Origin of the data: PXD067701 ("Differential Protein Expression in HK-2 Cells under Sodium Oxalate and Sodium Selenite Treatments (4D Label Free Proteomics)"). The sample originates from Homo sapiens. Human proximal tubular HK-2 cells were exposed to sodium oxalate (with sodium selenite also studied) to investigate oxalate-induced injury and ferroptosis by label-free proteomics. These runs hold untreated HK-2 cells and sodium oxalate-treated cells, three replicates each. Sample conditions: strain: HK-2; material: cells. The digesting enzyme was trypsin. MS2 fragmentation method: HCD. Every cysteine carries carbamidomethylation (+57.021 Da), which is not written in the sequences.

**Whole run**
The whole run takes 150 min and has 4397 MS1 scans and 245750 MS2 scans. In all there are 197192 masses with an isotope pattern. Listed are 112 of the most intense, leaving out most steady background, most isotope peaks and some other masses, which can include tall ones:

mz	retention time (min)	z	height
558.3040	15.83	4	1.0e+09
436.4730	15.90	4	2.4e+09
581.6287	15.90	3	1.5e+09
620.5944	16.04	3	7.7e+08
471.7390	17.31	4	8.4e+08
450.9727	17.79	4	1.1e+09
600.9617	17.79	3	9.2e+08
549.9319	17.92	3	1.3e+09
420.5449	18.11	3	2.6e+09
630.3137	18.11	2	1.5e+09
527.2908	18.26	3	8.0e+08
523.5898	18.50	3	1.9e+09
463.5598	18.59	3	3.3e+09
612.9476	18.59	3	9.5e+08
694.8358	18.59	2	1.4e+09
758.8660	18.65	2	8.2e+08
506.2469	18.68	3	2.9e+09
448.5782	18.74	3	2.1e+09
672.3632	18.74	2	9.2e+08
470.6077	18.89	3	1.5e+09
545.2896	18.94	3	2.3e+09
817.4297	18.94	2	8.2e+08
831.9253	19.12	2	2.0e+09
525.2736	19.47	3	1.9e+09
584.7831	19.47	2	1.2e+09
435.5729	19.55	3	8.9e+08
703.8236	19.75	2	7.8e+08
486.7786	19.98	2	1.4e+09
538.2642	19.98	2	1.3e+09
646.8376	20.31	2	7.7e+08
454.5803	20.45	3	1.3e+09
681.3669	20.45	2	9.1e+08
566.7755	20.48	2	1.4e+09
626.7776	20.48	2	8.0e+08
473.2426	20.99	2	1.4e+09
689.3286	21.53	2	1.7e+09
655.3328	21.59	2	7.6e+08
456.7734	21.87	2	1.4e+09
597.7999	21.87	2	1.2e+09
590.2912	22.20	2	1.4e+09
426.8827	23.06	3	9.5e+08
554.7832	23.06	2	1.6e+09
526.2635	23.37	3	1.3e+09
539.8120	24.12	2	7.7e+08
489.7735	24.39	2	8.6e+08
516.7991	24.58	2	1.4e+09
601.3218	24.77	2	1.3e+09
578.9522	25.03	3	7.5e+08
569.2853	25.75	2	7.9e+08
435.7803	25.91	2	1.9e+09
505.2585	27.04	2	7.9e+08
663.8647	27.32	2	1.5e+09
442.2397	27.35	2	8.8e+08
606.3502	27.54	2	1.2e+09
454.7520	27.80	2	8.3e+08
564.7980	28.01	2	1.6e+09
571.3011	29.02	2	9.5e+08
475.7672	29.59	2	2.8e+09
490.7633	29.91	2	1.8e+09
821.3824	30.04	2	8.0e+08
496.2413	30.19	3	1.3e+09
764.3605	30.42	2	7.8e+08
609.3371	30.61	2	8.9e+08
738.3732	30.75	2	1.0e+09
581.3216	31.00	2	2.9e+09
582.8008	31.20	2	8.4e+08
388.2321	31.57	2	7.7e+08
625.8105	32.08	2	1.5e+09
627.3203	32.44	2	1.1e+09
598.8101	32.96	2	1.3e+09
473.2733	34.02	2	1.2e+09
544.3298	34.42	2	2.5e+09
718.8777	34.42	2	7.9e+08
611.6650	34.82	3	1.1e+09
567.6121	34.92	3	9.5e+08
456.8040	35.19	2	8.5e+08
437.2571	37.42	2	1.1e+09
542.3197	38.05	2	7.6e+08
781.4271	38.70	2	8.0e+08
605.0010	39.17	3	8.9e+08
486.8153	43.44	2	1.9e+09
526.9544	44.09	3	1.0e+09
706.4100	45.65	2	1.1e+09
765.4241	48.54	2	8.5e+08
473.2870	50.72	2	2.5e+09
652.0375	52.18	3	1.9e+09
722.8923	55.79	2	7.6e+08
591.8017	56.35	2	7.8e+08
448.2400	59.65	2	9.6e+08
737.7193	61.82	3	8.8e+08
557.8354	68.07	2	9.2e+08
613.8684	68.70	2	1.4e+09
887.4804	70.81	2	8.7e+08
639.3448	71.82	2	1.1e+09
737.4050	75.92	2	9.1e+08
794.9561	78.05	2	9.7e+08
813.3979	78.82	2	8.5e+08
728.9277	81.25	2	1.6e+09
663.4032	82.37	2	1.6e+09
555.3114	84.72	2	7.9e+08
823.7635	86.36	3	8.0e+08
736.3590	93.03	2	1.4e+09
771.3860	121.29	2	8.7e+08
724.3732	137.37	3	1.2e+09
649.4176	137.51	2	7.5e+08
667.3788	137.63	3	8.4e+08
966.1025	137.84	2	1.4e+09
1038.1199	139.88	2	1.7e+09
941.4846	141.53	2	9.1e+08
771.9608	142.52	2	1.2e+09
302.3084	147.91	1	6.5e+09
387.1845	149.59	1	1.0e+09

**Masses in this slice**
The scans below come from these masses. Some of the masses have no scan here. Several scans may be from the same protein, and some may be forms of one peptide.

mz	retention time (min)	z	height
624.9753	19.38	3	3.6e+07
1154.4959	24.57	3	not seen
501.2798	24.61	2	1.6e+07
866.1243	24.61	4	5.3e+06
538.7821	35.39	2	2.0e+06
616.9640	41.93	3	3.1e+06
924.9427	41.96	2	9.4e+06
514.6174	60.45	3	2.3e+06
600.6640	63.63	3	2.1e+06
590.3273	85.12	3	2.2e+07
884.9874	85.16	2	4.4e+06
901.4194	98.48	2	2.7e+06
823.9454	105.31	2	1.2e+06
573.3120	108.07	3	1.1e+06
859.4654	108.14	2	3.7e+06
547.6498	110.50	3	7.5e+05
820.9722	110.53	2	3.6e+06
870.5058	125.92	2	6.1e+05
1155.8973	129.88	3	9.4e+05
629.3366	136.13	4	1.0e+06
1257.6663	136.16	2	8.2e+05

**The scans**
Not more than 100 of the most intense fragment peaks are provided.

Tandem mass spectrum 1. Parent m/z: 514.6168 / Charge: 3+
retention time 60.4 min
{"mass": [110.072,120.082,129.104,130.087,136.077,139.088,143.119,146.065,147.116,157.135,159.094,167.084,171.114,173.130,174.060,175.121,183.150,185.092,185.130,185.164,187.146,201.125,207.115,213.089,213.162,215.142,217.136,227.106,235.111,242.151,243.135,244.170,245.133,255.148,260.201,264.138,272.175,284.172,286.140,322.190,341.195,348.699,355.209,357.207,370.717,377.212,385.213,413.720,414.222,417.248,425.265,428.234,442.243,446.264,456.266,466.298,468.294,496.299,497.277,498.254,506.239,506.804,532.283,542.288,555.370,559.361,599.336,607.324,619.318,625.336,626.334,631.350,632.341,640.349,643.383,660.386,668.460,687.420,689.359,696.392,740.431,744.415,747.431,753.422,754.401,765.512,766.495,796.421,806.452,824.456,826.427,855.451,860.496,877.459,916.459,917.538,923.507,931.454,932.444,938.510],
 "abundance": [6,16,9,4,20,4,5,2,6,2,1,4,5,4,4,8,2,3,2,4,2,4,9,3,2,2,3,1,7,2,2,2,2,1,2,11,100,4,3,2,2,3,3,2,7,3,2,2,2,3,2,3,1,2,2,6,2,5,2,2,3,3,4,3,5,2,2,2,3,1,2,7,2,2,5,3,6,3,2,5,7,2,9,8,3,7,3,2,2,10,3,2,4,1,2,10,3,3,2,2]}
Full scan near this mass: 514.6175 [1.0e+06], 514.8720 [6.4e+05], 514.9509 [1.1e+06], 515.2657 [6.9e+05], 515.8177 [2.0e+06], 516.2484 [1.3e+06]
Marked peaks:
* 136.077 = immonium Y
* 824.456 = y8
* 207.115 = a2
* 129.104 = y1-H2O
* 753.422 = y7
* 235.111 = b2
* 147.116 = y1
* 110.072 = immonium H
* 696.392 = y6
* 284.172 = y2
* 130.087 = y1-NH3
* 923.507 = y9
* 377.212 = y7^2
* 355.209 = y3
* 348.699 = y6^2
* 619.318 = b6
* 599.336 = y5
* 689.359 = b14-H2O^2
* 468.294 = y4
First choice: YAIGDVVAGPMLAHK
Certainty: 99%
Runners-up: none
Protein: Dihydrolipoyl dehydrogenase, mitochondrial (DLD, P09622)

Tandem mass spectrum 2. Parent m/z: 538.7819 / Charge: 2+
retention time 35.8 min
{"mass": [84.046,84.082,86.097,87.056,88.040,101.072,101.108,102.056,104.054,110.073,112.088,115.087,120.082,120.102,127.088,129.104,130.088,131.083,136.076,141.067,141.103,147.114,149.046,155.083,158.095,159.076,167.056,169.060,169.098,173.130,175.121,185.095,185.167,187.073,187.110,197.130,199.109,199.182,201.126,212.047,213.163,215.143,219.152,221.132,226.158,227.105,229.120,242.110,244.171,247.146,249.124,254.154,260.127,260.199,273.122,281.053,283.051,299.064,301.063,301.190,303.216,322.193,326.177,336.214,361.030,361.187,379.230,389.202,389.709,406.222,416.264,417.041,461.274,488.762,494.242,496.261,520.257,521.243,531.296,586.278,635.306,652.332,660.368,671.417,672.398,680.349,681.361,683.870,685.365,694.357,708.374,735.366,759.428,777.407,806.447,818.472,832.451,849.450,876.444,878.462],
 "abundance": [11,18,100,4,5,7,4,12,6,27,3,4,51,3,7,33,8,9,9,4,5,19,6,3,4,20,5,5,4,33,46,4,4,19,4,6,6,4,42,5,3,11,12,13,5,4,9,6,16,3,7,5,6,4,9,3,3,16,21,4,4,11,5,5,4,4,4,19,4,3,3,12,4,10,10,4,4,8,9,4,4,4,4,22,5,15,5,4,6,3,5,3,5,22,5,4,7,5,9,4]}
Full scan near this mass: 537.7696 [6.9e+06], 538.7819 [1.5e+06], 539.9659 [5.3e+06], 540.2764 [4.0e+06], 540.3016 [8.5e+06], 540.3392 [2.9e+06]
Marked peaks:
* 86.097 = immonium L/I
* 129.104 = y1-H2O
* 777.407 = y6
* 159.076 = a2
* 147.114 = y1
* 187.073 = b2
* 389.202 = y6^2
* 84.082 = immonium K-NH3
* 680.349 = y5
* 102.056 = a1
* 84.046 = immonium E-H2O
* 136.076 = immonium Y
* 130.088 = y1-NH3
* 169.060 = b2-H2O
* 496.261 = y3
* 101.108 = immonium K
First choice: EGLPPSWYK
Certainty: 60%
Runners-up: none
Protein: Polyglutamine-binding protein 1 (PQBP1, O60828), if the peptide is right

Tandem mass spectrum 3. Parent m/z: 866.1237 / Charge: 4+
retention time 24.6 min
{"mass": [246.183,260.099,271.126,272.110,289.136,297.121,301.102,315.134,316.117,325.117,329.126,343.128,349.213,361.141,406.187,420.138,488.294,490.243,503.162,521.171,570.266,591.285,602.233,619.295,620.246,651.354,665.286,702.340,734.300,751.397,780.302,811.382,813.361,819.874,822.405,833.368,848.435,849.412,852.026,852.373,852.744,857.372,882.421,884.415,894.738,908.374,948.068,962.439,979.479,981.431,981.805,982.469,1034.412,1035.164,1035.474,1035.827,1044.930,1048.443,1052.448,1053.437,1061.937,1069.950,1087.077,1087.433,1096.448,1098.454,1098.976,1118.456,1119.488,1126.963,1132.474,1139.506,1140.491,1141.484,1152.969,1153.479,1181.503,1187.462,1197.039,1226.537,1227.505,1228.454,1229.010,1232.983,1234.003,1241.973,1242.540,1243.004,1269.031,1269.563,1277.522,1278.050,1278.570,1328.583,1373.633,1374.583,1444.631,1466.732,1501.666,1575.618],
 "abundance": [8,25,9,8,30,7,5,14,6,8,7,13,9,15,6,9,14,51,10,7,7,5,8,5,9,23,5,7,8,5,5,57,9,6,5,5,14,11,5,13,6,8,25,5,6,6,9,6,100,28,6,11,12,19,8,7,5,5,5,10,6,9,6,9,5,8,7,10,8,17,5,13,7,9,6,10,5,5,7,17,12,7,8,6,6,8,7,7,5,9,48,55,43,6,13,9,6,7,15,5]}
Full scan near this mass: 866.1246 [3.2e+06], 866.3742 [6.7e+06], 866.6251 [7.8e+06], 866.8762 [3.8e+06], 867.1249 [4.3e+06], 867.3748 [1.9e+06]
Marked peaks:
* 979.479 = y8
* 811.382 = y6
* 490.243 = y8^2
* 1277.522 = y23^2
* 289.136 = int CK
* 882.421 = y7
* 651.354 = y5
* 1126.963 = y20^2
* 1226.537 = y10
* 1501.666 = y13
* 361.141 = b4
* 488.294 = y4
* 343.128 = b4-H2O
* 1373.633 = y11
* 1139.506 = y9
* 1118.456 = b21^2
* 503.162 = b5-H2O
* 1153.479 = b22-NH3^2
* 948.068 = y25^3
* 1069.950 = y18^2
* 420.138 = int CVC
* 620.246 = b6
* 602.233 = b6-H2O
* 1241.973 = b23^2
* 246.183 = y2
* 1098.454 = y19^2
* 1229.010 = y22^2
* 734.300 = int PACYNQ
* 570.266 = y9^2
* 521.171 = b5
* 406.187 = y6^2
* 962.439 = y8-NH3
* 1152.969 = b22-H2O^2
* 1232.983 = b23-H2O^2
* 908.374 = b8
* 1444.631 = y12
* 894.738 = y24^3
* 819.874 = y14^2
* 852.026 = y23^3
* 1269.031 = y23-NH3^2
* 1044.930 = b20^2
First choice: SDGTCVCKPGFGGPNCEHGAFSCPACYNQVK
Certainty: 99%
Runners-up: none
Protein: Laminin subunit gamma-2 (LAMC2, Q13753)

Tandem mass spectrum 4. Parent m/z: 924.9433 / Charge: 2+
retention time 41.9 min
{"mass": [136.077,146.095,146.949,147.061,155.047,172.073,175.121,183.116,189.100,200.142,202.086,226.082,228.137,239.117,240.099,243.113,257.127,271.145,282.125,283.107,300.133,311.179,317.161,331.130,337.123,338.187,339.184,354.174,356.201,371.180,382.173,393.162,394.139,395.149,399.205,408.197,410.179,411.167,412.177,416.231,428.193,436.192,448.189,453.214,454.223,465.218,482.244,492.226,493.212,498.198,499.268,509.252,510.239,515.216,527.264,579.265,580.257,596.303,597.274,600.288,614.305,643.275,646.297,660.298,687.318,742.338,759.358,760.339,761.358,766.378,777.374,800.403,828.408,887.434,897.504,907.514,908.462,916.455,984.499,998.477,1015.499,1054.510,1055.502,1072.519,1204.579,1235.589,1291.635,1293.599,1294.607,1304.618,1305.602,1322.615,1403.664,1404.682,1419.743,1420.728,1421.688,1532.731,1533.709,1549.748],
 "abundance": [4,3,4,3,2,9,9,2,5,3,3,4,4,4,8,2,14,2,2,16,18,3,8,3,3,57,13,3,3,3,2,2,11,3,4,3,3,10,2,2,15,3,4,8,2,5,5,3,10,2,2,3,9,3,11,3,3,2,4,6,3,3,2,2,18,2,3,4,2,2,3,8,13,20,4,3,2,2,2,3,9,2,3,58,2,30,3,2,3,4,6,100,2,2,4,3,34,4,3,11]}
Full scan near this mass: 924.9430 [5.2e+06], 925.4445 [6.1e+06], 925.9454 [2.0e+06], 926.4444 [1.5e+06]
Marked peaks:
* 1322.615 = y11
* 1072.519 = y9
* 338.187 = y2
* 1421.688 = y12
* 1235.589 = y10
* 887.434 = y7
* 300.133 = b3
* 687.318 = y5
* 283.107 = b3-NH3
* 428.193 = b4
* 257.127 = int QQ
* 1549.748 = y13
* 527.264 = b5
* 411.167 = b4-NH3
* 1015.499 = y8
* 510.239 = b5-NH3
* 175.121 = y1
* 172.073 = b2
* 453.214 = y3
* 800.403 = y6
* 600.288 = y4
* 1305.602 = y11-NH3
* 1304.618 = y11-H2O
* 597.274 = b6-NH3
* 1532.731 = y13-NH3
* 760.339 = b7-NH3
* 228.137 = int QV
* 136.077 = immonium Y
* 509.252 = b5-H2O
* 410.179 = b4-H2O
* 200.142 = int QV-CO
* 436.192 = y3-NH3
* 1055.502 = y9-NH3
* 759.358 = b7-H2O
* 998.477 = y8-NH3
* 243.113 = int NQ
* 499.268 = a5
* 282.125 = b3-H2O
* 155.047 = b2-NH3
* 766.378 = y13-H2O^2
* 1054.510 = y9-H2O
* 1403.664 = y12-H2O
First choice: GNQQVSYGQSLSFDYR
Certainty: 99%
Runners-up: none
Protein: Laminin subunit gamma-2 (LAMC2, Q13753)

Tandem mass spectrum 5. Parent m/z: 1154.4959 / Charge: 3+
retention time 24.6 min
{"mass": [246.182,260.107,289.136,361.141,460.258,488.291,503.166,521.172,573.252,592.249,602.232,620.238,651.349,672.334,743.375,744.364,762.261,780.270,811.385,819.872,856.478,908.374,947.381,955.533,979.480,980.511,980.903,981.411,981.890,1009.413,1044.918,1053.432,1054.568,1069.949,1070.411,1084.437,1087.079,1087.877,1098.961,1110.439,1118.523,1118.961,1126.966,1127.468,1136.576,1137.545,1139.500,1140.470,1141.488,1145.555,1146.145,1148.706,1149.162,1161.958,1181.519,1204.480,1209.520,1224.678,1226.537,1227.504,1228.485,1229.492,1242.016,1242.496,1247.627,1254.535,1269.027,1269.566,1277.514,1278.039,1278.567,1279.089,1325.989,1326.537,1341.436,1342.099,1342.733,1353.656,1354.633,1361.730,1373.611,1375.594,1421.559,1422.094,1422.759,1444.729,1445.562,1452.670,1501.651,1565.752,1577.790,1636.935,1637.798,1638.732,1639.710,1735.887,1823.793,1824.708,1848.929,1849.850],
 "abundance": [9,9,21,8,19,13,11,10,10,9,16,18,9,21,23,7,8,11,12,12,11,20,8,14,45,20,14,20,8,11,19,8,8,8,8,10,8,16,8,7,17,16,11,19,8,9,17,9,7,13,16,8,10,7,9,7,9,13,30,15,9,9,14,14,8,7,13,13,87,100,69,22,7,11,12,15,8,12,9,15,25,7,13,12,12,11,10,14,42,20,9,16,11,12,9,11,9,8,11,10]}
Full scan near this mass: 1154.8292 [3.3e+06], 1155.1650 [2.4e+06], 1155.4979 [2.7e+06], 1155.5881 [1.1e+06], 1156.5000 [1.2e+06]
Same neutral mass as scan 3, at another charge and at about the same time. Recurring here: that scan's y9, y10, y11, y13, y14^2, y18^2, y20^2 and y23^2.
Marked peaks:
* 1277.514 = y23^2
* 979.480 = y8
* 1501.651 = y13
* 1226.537 = y10
* 1373.611 = y11
* 981.411 = b18^2 13C
* 908.374 = b8
* 1127.468 = y20^2 13C
* 1044.918 = b20^2
* 620.238 = b6
* 1139.500 = y9
* 602.232 = b6-H2O
* 980.903 = b18^2
* 1242.016 = b23^2
* 488.291 = y4
* 1269.027 = y23-NH3^2
* 819.872 = y14^2
* 1638.732 = y14
* 811.385 = y6
* 503.166 = b5-H2O
* 780.270 = b7
* 1009.413 = b19^2
* 1126.966 = y20^2
* 521.172 = b5
* 246.182 = y2
* 651.349 = y5
* 1181.519 = a11
* 1209.520 = b11
* 592.249 = a6
* 1069.949 = y18^2
* 361.141 = b4
* 762.261 = b7-H2O
* 1161.958 = b22^2
First choice: SDGTCVCKPGFGGPNCEHGAFSCPACYNQVK
Certainty: 99%
Runners-up: none
Protein: Laminin subunit gamma-2 (LAMC2, Q13753)

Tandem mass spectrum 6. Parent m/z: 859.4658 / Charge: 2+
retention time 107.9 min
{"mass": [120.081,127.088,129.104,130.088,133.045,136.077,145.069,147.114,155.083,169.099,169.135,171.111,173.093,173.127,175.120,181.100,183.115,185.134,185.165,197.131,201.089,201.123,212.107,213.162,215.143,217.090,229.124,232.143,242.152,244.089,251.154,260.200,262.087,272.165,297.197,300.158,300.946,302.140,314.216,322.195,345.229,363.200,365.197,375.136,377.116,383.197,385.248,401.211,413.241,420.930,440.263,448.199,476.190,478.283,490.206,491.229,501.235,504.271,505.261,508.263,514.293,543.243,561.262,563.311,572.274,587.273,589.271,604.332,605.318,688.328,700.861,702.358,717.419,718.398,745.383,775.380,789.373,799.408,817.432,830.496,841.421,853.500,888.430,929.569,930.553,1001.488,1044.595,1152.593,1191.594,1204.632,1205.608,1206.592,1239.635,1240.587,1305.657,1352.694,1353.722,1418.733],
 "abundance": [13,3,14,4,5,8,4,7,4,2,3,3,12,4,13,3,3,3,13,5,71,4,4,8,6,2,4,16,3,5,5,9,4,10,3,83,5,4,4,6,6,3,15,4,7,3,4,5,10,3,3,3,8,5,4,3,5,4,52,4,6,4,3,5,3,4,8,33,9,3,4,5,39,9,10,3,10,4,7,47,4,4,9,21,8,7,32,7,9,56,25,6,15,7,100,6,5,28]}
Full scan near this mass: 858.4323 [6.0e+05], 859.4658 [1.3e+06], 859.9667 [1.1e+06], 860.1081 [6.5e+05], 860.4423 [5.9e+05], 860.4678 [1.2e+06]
Marked peaks:
* 1305.657 = y11
* 300.158 = b3
* 201.089 = b2
* 1204.632 = y10
* 505.261 = y4
* 830.496 = y7
* 717.419 = y6
* 604.332 = y5
* 1044.595 = y9
* 929.569 = y8
* 232.143 = y2
* 185.165 = int VI-CO
* 175.120 = y1
* 173.093 = a2
* 272.165 = a3
* 413.241 = b4
* 888.430 = b8
* 476.190 = int TCDV
* 213.162 = int VI
* 1001.488 = b9
* 377.116 = int TCD
* 215.143 = int IT
* 345.229 = y3
* 514.293 = b5
* 133.045 = immonium C(cam)
* 197.131 = int IT-H2O
* 375.136 = int CDV
* 262.087 = int TC
* 385.248 = a4
First choice: AEVITCDVLLVCIGR
Certainty: 99%
Runners-up: none
Protein: Dihydrolipoyl dehydrogenase, mitochondrial (DLD, P09622)

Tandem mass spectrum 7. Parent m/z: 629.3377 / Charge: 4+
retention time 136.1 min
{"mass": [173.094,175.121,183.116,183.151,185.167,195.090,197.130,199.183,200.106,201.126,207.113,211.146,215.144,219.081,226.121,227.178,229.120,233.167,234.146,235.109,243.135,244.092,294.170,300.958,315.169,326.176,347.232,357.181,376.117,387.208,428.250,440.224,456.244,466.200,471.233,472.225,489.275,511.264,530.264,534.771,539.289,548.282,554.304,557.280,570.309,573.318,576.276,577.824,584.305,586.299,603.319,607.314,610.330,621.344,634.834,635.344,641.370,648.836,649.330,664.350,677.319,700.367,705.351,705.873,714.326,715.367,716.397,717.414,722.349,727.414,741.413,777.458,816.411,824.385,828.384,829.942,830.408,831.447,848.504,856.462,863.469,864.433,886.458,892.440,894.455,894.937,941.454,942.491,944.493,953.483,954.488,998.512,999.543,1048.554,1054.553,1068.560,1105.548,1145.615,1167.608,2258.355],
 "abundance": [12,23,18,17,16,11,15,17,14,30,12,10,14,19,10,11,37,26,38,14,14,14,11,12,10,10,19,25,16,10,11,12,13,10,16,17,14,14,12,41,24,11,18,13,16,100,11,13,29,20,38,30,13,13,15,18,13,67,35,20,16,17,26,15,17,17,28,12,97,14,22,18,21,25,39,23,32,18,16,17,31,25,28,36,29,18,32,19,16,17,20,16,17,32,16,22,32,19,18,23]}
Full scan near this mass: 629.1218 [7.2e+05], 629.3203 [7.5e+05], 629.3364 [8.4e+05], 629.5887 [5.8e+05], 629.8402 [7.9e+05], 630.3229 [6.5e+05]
Marked peaks:
* 722.349 = y6
* 234.146 = y2
* 892.440 = y8
* 1105.548 = y11
* 1048.554 = y10
* 607.314 = y5
* 894.455 = y17^2
* 357.181 = b4
* 539.289 = b6-H2O
* 829.942 = y16^2
* 954.488 = b20^2
* 347.232 = y3
* 831.447 = b18-H2O^2
* 376.117 = int DME
* 489.275 = int VEFL
* 244.092 = int GAD
* 610.330 = b7-H2O
* 456.244 = b5
* 428.250 = a5
First choice: LGADVTAVEFLGHVGGVGIDMEISK
Certainty: 90%
Runners-up: none
Protein: Dihydrolipoyl dehydrogenase, mitochondrial (DLD, P09622)

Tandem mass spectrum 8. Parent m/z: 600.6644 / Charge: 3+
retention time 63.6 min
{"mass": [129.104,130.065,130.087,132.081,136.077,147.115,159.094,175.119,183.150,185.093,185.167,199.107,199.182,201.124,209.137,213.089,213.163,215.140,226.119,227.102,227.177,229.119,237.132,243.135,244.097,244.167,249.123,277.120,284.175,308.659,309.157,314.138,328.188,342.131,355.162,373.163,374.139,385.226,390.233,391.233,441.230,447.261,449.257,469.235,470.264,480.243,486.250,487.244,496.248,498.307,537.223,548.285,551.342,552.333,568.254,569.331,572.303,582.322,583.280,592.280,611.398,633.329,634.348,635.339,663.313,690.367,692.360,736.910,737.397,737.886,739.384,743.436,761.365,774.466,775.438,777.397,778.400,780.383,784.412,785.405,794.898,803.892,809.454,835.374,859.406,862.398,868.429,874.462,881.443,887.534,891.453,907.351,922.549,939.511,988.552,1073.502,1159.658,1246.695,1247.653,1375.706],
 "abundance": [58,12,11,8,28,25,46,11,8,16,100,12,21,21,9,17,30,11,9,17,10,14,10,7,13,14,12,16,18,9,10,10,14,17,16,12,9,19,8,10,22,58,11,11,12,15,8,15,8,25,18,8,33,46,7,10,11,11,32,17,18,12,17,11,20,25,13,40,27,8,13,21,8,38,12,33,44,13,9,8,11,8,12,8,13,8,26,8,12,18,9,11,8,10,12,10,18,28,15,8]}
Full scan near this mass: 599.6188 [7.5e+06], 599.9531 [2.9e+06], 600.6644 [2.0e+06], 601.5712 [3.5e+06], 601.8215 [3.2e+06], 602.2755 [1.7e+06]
Marked peaks:
* 185.167 = a2
* 129.104 = y1-H2O
* 736.910 = y13^2
* 774.466 = y6
* 213.163 = b2
* 136.077 = immonium Y
* 1246.695 = y11
* 147.115 = y1
* 498.307 = y4
* 385.226 = y3
* 284.175 = y2
* 611.398 = y5
* 887.534 = y7
* 1159.658 = y10
* 342.131 = int DPE
* 328.188 = b3
* 130.087 = y1-NH3
* 314.138 = int PES
* 785.405 = y14-H2O^2
* 1375.706 = y12
First choice: VIDPESGNTLYILTHK
Certainty: 99%
Runners-up: none
Protein: 5'-AMP-activated protein kinase subunit gamma-1 (PRKAG1, P54619)

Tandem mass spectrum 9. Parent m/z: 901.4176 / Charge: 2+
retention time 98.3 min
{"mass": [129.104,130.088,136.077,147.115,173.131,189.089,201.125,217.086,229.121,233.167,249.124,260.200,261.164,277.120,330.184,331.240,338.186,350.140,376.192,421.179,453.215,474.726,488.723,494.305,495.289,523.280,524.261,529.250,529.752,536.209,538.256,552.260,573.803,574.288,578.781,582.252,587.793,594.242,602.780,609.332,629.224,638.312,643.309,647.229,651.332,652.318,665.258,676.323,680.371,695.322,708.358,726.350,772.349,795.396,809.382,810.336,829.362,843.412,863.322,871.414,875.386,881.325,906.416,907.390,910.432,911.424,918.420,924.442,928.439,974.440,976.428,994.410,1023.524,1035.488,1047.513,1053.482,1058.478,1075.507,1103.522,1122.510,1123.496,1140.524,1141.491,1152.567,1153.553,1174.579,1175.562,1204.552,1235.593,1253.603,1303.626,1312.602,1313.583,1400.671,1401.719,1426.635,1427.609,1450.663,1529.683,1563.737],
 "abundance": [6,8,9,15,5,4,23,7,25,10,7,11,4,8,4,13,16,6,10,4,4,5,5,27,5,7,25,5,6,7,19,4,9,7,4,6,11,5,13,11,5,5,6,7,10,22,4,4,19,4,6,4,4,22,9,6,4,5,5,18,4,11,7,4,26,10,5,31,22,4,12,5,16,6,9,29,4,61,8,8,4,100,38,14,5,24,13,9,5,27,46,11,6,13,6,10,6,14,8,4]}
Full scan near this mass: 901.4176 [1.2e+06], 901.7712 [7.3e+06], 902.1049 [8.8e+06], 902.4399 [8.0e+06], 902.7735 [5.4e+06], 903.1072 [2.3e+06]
Marked peaks:
* 910.432 = y7
* 229.121 = b2
* 201.125 = a2
* 1023.524 = y8
* 338.186 = y2
* 1152.567 = y9
* 976.428 = b8-NH3
* 1312.602 = y10
* 1426.635 = y11
* 376.192 = b3
* 809.382 = y6
* 136.077 = immonium Y
* 582.252 = y4
* 875.386 = b7-NH3
* 453.215 = y3
First choice: DLFNCEITNLEDYR
Certainty: 99%
Runners-up: none
Protein: Acidic leucine-rich nuclear phosphoprotein 32 family member E (ANP32E, Q9BTT0)

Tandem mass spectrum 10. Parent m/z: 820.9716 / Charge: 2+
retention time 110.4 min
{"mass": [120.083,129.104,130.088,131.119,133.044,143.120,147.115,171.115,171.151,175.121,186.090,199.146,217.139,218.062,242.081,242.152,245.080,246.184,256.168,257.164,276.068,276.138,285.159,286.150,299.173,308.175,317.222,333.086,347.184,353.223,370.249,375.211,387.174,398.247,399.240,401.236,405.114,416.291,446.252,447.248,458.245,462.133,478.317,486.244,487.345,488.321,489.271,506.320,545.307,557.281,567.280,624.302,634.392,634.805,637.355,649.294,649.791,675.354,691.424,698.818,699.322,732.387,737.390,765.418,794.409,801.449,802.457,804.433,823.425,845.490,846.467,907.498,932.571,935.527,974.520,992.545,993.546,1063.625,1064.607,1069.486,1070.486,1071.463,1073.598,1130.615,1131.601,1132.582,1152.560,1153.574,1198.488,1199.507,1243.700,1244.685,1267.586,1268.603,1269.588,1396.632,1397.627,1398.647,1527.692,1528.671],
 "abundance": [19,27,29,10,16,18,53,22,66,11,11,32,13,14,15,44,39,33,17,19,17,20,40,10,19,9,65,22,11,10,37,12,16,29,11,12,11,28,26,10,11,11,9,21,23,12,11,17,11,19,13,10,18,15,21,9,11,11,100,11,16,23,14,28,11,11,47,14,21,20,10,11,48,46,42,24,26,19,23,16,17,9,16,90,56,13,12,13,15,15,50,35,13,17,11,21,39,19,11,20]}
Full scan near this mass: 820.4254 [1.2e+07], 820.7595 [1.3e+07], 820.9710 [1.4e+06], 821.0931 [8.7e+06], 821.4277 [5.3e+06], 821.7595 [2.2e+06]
Marked peaks:
* 1130.615 = y10
* 1243.700 = y11
* 242.152 = b3
* 974.520 = y8
* 370.249 = a5
* 398.247 = b5
* 732.387 = y6
* 171.115 = b2
* 845.490 = y7
* 299.173 = b4
* 143.120 = a2
* 1073.598 = y9
* 489.271 = y3
* 175.121 = y1
* 675.354 = y5
* 286.150 = y2-NH3
First choice: IGAGVIGVELGSVWQR
Certainty: 99%
Runners-up: none
Protein: Dihydrolipoyl dehydrogenase, mitochondrial (DLD, P09622)

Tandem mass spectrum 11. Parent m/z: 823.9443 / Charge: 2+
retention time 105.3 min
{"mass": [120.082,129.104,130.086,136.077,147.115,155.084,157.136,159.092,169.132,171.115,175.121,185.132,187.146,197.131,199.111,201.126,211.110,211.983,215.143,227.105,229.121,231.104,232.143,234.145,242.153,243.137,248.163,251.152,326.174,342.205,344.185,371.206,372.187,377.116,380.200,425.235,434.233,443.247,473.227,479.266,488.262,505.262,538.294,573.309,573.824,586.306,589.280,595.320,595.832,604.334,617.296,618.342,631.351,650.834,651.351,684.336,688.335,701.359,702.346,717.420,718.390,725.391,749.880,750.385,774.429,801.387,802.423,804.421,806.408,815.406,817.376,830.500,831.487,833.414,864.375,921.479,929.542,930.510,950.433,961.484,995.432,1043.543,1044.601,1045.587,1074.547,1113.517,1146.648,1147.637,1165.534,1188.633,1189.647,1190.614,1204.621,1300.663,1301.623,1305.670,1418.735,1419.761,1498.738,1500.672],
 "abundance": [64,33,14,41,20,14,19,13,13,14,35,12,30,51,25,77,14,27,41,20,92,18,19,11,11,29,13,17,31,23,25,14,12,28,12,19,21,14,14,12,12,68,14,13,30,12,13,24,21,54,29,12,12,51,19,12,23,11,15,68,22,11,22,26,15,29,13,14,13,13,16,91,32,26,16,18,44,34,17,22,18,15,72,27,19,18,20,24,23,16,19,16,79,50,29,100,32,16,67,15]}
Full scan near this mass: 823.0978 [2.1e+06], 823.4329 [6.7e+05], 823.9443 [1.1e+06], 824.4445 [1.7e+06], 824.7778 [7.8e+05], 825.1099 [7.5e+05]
Against scan 6, the neutral mass is about 71.04 Da lighter. The peaks in common include scan 6's y2, y4, y5, y6, y7, y9, y10 and y11. Moved by the same mass: scan 6's b3 to 229.121 (b2 here), b4 to 342.205 (b3 here), b5 to 443.247 (b4 here), b8 to 817.376 (b7 here).
Marked peaks:
* 1305.670 = y11
* 229.121 = b2
* 830.500 = y7
* 1204.621 = y10
* 201.126 = a2
* 1044.601 = y9
* 505.262 = y4
* 717.420 = y6
* 604.334 = y5
* 929.542 = y8
* 175.121 = y1
* 1418.735 = y12
* 377.116 = int TCD
* 342.205 = b3
* 425.235 = b4-H2O
* 232.143 = y2
* 817.376 = b7
* 1043.543 = b9
* 211.110 = b2-H2O
* 443.247 = b4
* 815.406 = precursor-NH3^2
* 701.359 = y12-NH3^2
First choice: EVITCDVLLVCIGR
Certainty: 99%
Runners-up: none
Protein: Dihydrolipoyl dehydrogenase, mitochondrial (DLD, P09622)

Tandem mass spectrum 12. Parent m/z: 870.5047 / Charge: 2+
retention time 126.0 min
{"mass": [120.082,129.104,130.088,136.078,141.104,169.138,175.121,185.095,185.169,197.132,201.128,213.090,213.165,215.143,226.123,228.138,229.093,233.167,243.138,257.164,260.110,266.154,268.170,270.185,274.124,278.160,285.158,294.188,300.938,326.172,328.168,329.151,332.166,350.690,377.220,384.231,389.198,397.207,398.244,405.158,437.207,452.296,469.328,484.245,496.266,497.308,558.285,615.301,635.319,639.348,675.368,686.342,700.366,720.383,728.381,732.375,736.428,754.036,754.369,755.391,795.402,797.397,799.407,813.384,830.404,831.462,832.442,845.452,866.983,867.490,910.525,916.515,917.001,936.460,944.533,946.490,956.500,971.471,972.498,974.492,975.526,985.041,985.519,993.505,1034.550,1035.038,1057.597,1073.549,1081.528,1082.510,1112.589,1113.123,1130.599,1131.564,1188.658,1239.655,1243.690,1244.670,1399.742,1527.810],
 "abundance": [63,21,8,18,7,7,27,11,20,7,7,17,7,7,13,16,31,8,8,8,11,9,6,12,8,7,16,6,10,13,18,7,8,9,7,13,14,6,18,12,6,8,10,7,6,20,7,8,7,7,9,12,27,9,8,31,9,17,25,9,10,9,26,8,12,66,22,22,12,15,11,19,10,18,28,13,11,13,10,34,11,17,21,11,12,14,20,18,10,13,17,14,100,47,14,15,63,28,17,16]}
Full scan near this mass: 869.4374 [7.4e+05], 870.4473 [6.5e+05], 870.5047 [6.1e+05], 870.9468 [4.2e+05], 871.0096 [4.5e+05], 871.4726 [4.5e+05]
Relative to scan 10, the neutral mass is about 99.07 Da heavier. Shared peaks include that scan's y1, y5, y6, y10 and y11. Moved by the same mass: that scan's b2 to 270.185 (b3 here), b4 to 398.244 (b5 here), b5 to 497.308 (b6 here).
Marked peaks:
* 1130.599 = y10
* 1243.690 = y11
* 974.492 = y8
* 732.375 = y6
* 175.121 = y1
* 845.452 = y7
* 185.169 = a2
* 497.308 = b6
* 398.244 = b5
* 1112.589 = y10-H2O
* 1399.742 = y13
* 1527.810 = y15
* 285.158 = int GAGV
* 270.185 = b3
* 956.500 = y8-H2O
* 675.368 = y5
First choice: VIGAGVIGVELGSVWQR
Certainty: 99%
Runners-up: none
Protein: Dihydrolipoyl dehydrogenase, mitochondrial (DLD, P09622)

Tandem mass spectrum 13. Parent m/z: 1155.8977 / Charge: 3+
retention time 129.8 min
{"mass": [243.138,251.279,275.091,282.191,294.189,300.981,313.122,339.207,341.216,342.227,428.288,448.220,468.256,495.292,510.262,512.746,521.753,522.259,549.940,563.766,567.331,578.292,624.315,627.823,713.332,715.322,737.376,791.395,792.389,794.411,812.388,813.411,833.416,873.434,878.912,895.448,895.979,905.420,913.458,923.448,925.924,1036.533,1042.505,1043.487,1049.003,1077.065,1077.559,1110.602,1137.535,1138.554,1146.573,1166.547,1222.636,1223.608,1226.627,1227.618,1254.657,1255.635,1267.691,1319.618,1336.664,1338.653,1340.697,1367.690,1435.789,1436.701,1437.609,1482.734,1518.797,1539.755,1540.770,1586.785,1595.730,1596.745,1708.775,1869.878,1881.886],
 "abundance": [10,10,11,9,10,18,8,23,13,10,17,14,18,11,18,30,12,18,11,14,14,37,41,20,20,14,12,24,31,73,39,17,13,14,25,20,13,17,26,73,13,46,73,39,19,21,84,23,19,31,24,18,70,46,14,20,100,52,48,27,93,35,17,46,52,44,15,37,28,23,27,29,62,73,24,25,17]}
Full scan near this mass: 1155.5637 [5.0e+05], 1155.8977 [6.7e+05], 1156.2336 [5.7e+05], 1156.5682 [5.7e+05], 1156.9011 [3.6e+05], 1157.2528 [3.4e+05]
Marked peaks:
* 1254.657 = b11
* 1336.664 = y12
* 794.411 = y7
* 923.448 = y8
* 1596.745 = y14 13C
* 1595.730 = y14
* 1367.690 = b12
* 1036.533 = y9
* 812.388 = b7
* 1482.734 = b13
* 578.292 = b10^2
* 1138.554 = b10-NH3
* 512.746 = b9-H2O^2
* 1319.618 = y12-NH3
* 1869.878 = b16
* 878.912 = b15^2
* 713.332 = b6
* 627.823 = b11^2
* 1137.535 = b10-H2O
* 522.259 = b9^2 13C
* 510.262 = y4
* 905.420 = y8-H2O
* 448.220 = b8-H2O^2
* 925.924 = y16-H2O^2
* 737.376 = y6
* 521.753 = b9^2
First choice: NRSPEEVTELVLDNCLCVNGEIEGLNDTFK isolated at M+1
Certainty: 75%
Runners-up: NRSPEEVTELVLDNCLCVN[Deamidated]GEIEGLNDTFK, 25%
Protein: Acidic leucine-rich nuclear phosphoprotein 32 family member E (ANP32E, Q9BTT0)

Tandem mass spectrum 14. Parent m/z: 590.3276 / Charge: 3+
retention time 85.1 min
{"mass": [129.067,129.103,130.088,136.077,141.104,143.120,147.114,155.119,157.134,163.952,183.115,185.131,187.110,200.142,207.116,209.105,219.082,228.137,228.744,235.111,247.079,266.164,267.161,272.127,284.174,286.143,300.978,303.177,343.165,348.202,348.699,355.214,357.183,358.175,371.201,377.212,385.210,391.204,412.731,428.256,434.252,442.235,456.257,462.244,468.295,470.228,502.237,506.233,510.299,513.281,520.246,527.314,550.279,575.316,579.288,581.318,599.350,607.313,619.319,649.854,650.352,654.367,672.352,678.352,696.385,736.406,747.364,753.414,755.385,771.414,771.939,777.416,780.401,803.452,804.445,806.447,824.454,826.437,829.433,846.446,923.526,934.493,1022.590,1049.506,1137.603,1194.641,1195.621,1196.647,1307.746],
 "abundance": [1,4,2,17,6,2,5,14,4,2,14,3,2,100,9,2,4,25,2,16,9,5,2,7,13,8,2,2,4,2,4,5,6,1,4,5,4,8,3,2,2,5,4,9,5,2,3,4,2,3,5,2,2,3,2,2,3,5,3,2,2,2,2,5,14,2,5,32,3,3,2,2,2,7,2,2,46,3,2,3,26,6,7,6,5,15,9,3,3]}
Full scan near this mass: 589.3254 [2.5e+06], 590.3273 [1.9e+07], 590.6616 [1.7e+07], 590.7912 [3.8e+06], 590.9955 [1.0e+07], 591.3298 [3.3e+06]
Against scan 1, this peptide measures about 227.13 Da heavier. Shared peaks include that scan's y4, y5, y6, y6^2, y7, y7^2, y8 and y9. Moved by the same mass: that scan's b2 to 462.244 (b4 here), b6 to 846.446 (b8 here).
Marked peaks:
* 200.142 = a2
* 824.454 = y8
* 753.414 = y7
* 923.526 = y9
* 228.137 = b2
* 136.077 = immonium Y
* 235.111 = int YA
* 1194.641 = y12
* 696.385 = y6
* 284.174 = y2
* 462.244 = b4
* 207.116 = int YA-CO
* 286.143 = int IGD
* 391.204 = b3
* 272.127 = int GDV
* 1022.590 = y10
* 355.214 = y3
* 377.212 = y7^2
* 147.114 = y1
* 747.364 = b7
* 468.295 = y4
* 266.164 = y2-H2O
* 1137.603 = y11
* 348.699 = y6^2
* 129.103 = y1-H2O
* 385.210 = int IGDV
* 157.134 = int AI-CO
* 185.131 = int AI
* 575.316 = b5
* 846.446 = b8
* 771.414 = y15^2
* 1307.746 = y13
* 599.350 = y5
* 412.731 = y8^2
* 209.105 = int AH
* 130.088 = y1-NH3
* 654.367 = y13^2
* 129.067 = int AG
First choice: NIYAIGDVVAGPMLAHK
Certainty: 99%
Runners-up: none
Protein: Dihydrolipoyl dehydrogenase, mitochondrial (DLD, P09622)

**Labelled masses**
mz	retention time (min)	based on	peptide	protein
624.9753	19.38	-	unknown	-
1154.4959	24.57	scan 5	SDGTCVCKPGFGGPNCEHGAFSCPACYNQVK	LAMC2
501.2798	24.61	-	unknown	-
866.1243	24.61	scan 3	SDGTCVCKPGFGGPNCEHGAFSCPACYNQVK	LAMC2
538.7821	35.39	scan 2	EGLPPSWYK (uncertain)	PQBP1, if the peptide is right
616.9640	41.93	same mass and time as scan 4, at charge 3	GNQQVSYGQSLSFDYR	LAMC2
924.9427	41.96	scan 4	GNQQVSYGQSLSFDYR	LAMC2
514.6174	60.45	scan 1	YAIGDVVAGPMLAHK	DLD
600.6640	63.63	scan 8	VIDPESGNTLYILTHK	PRKAG1
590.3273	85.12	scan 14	NIYAIGDVVAGPMLAHK	DLD
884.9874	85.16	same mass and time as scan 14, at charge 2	NIYAIGDVVAGPMLAHK	DLD
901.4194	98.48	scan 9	DLFNCEITNLEDYR	ANP32E
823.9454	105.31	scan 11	EVITCDVLLVCIGR	DLD
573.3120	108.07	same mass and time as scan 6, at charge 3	AEVITCDVLLVCIGR	DLD
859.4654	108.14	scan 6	AEVITCDVLLVCIGR	DLD
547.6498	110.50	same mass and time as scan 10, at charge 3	IGAGVIGVELGSVWQR	DLD
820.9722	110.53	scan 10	IGAGVIGVELGSVWQR	DLD
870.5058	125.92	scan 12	VIGAGVIGVELGSVWQR	DLD
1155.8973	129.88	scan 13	NRSPEEVTELVLDNCLCVNGEIEGLNDTFK isolated at M+1 (uncertain)	ANP32E
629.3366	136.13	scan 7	LGADVTAVEFLGHVGGVGIDMEISK	DLD
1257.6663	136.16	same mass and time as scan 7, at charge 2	LGADVTAVEFLGHVGGVGIDMEISK	DLD

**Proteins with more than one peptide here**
- Scans 1, 6, 7, 10, 11, 12 and 14: 7 peptides of Dihydrolipoyl dehydrogenase, mitochondrial (DLD, P09622). These scans cover residues 218-259, 301-315 and 349-365 of its 509 residues.
- Scans 3, 4 and 5: 2 peptides of Laminin subunit gamma-2 (LAMC2, Q13753). These scans cover residues 259-274 and 587-617 of its 1193 residues.
- Scans 9 and 13: 2 peptides of Acidic leucine-rich nuclear phosphoprotein 32 family member E (ANP32E, Q9BTT0). These scans cover residues 13-42 and 119-132 of its 268 residues.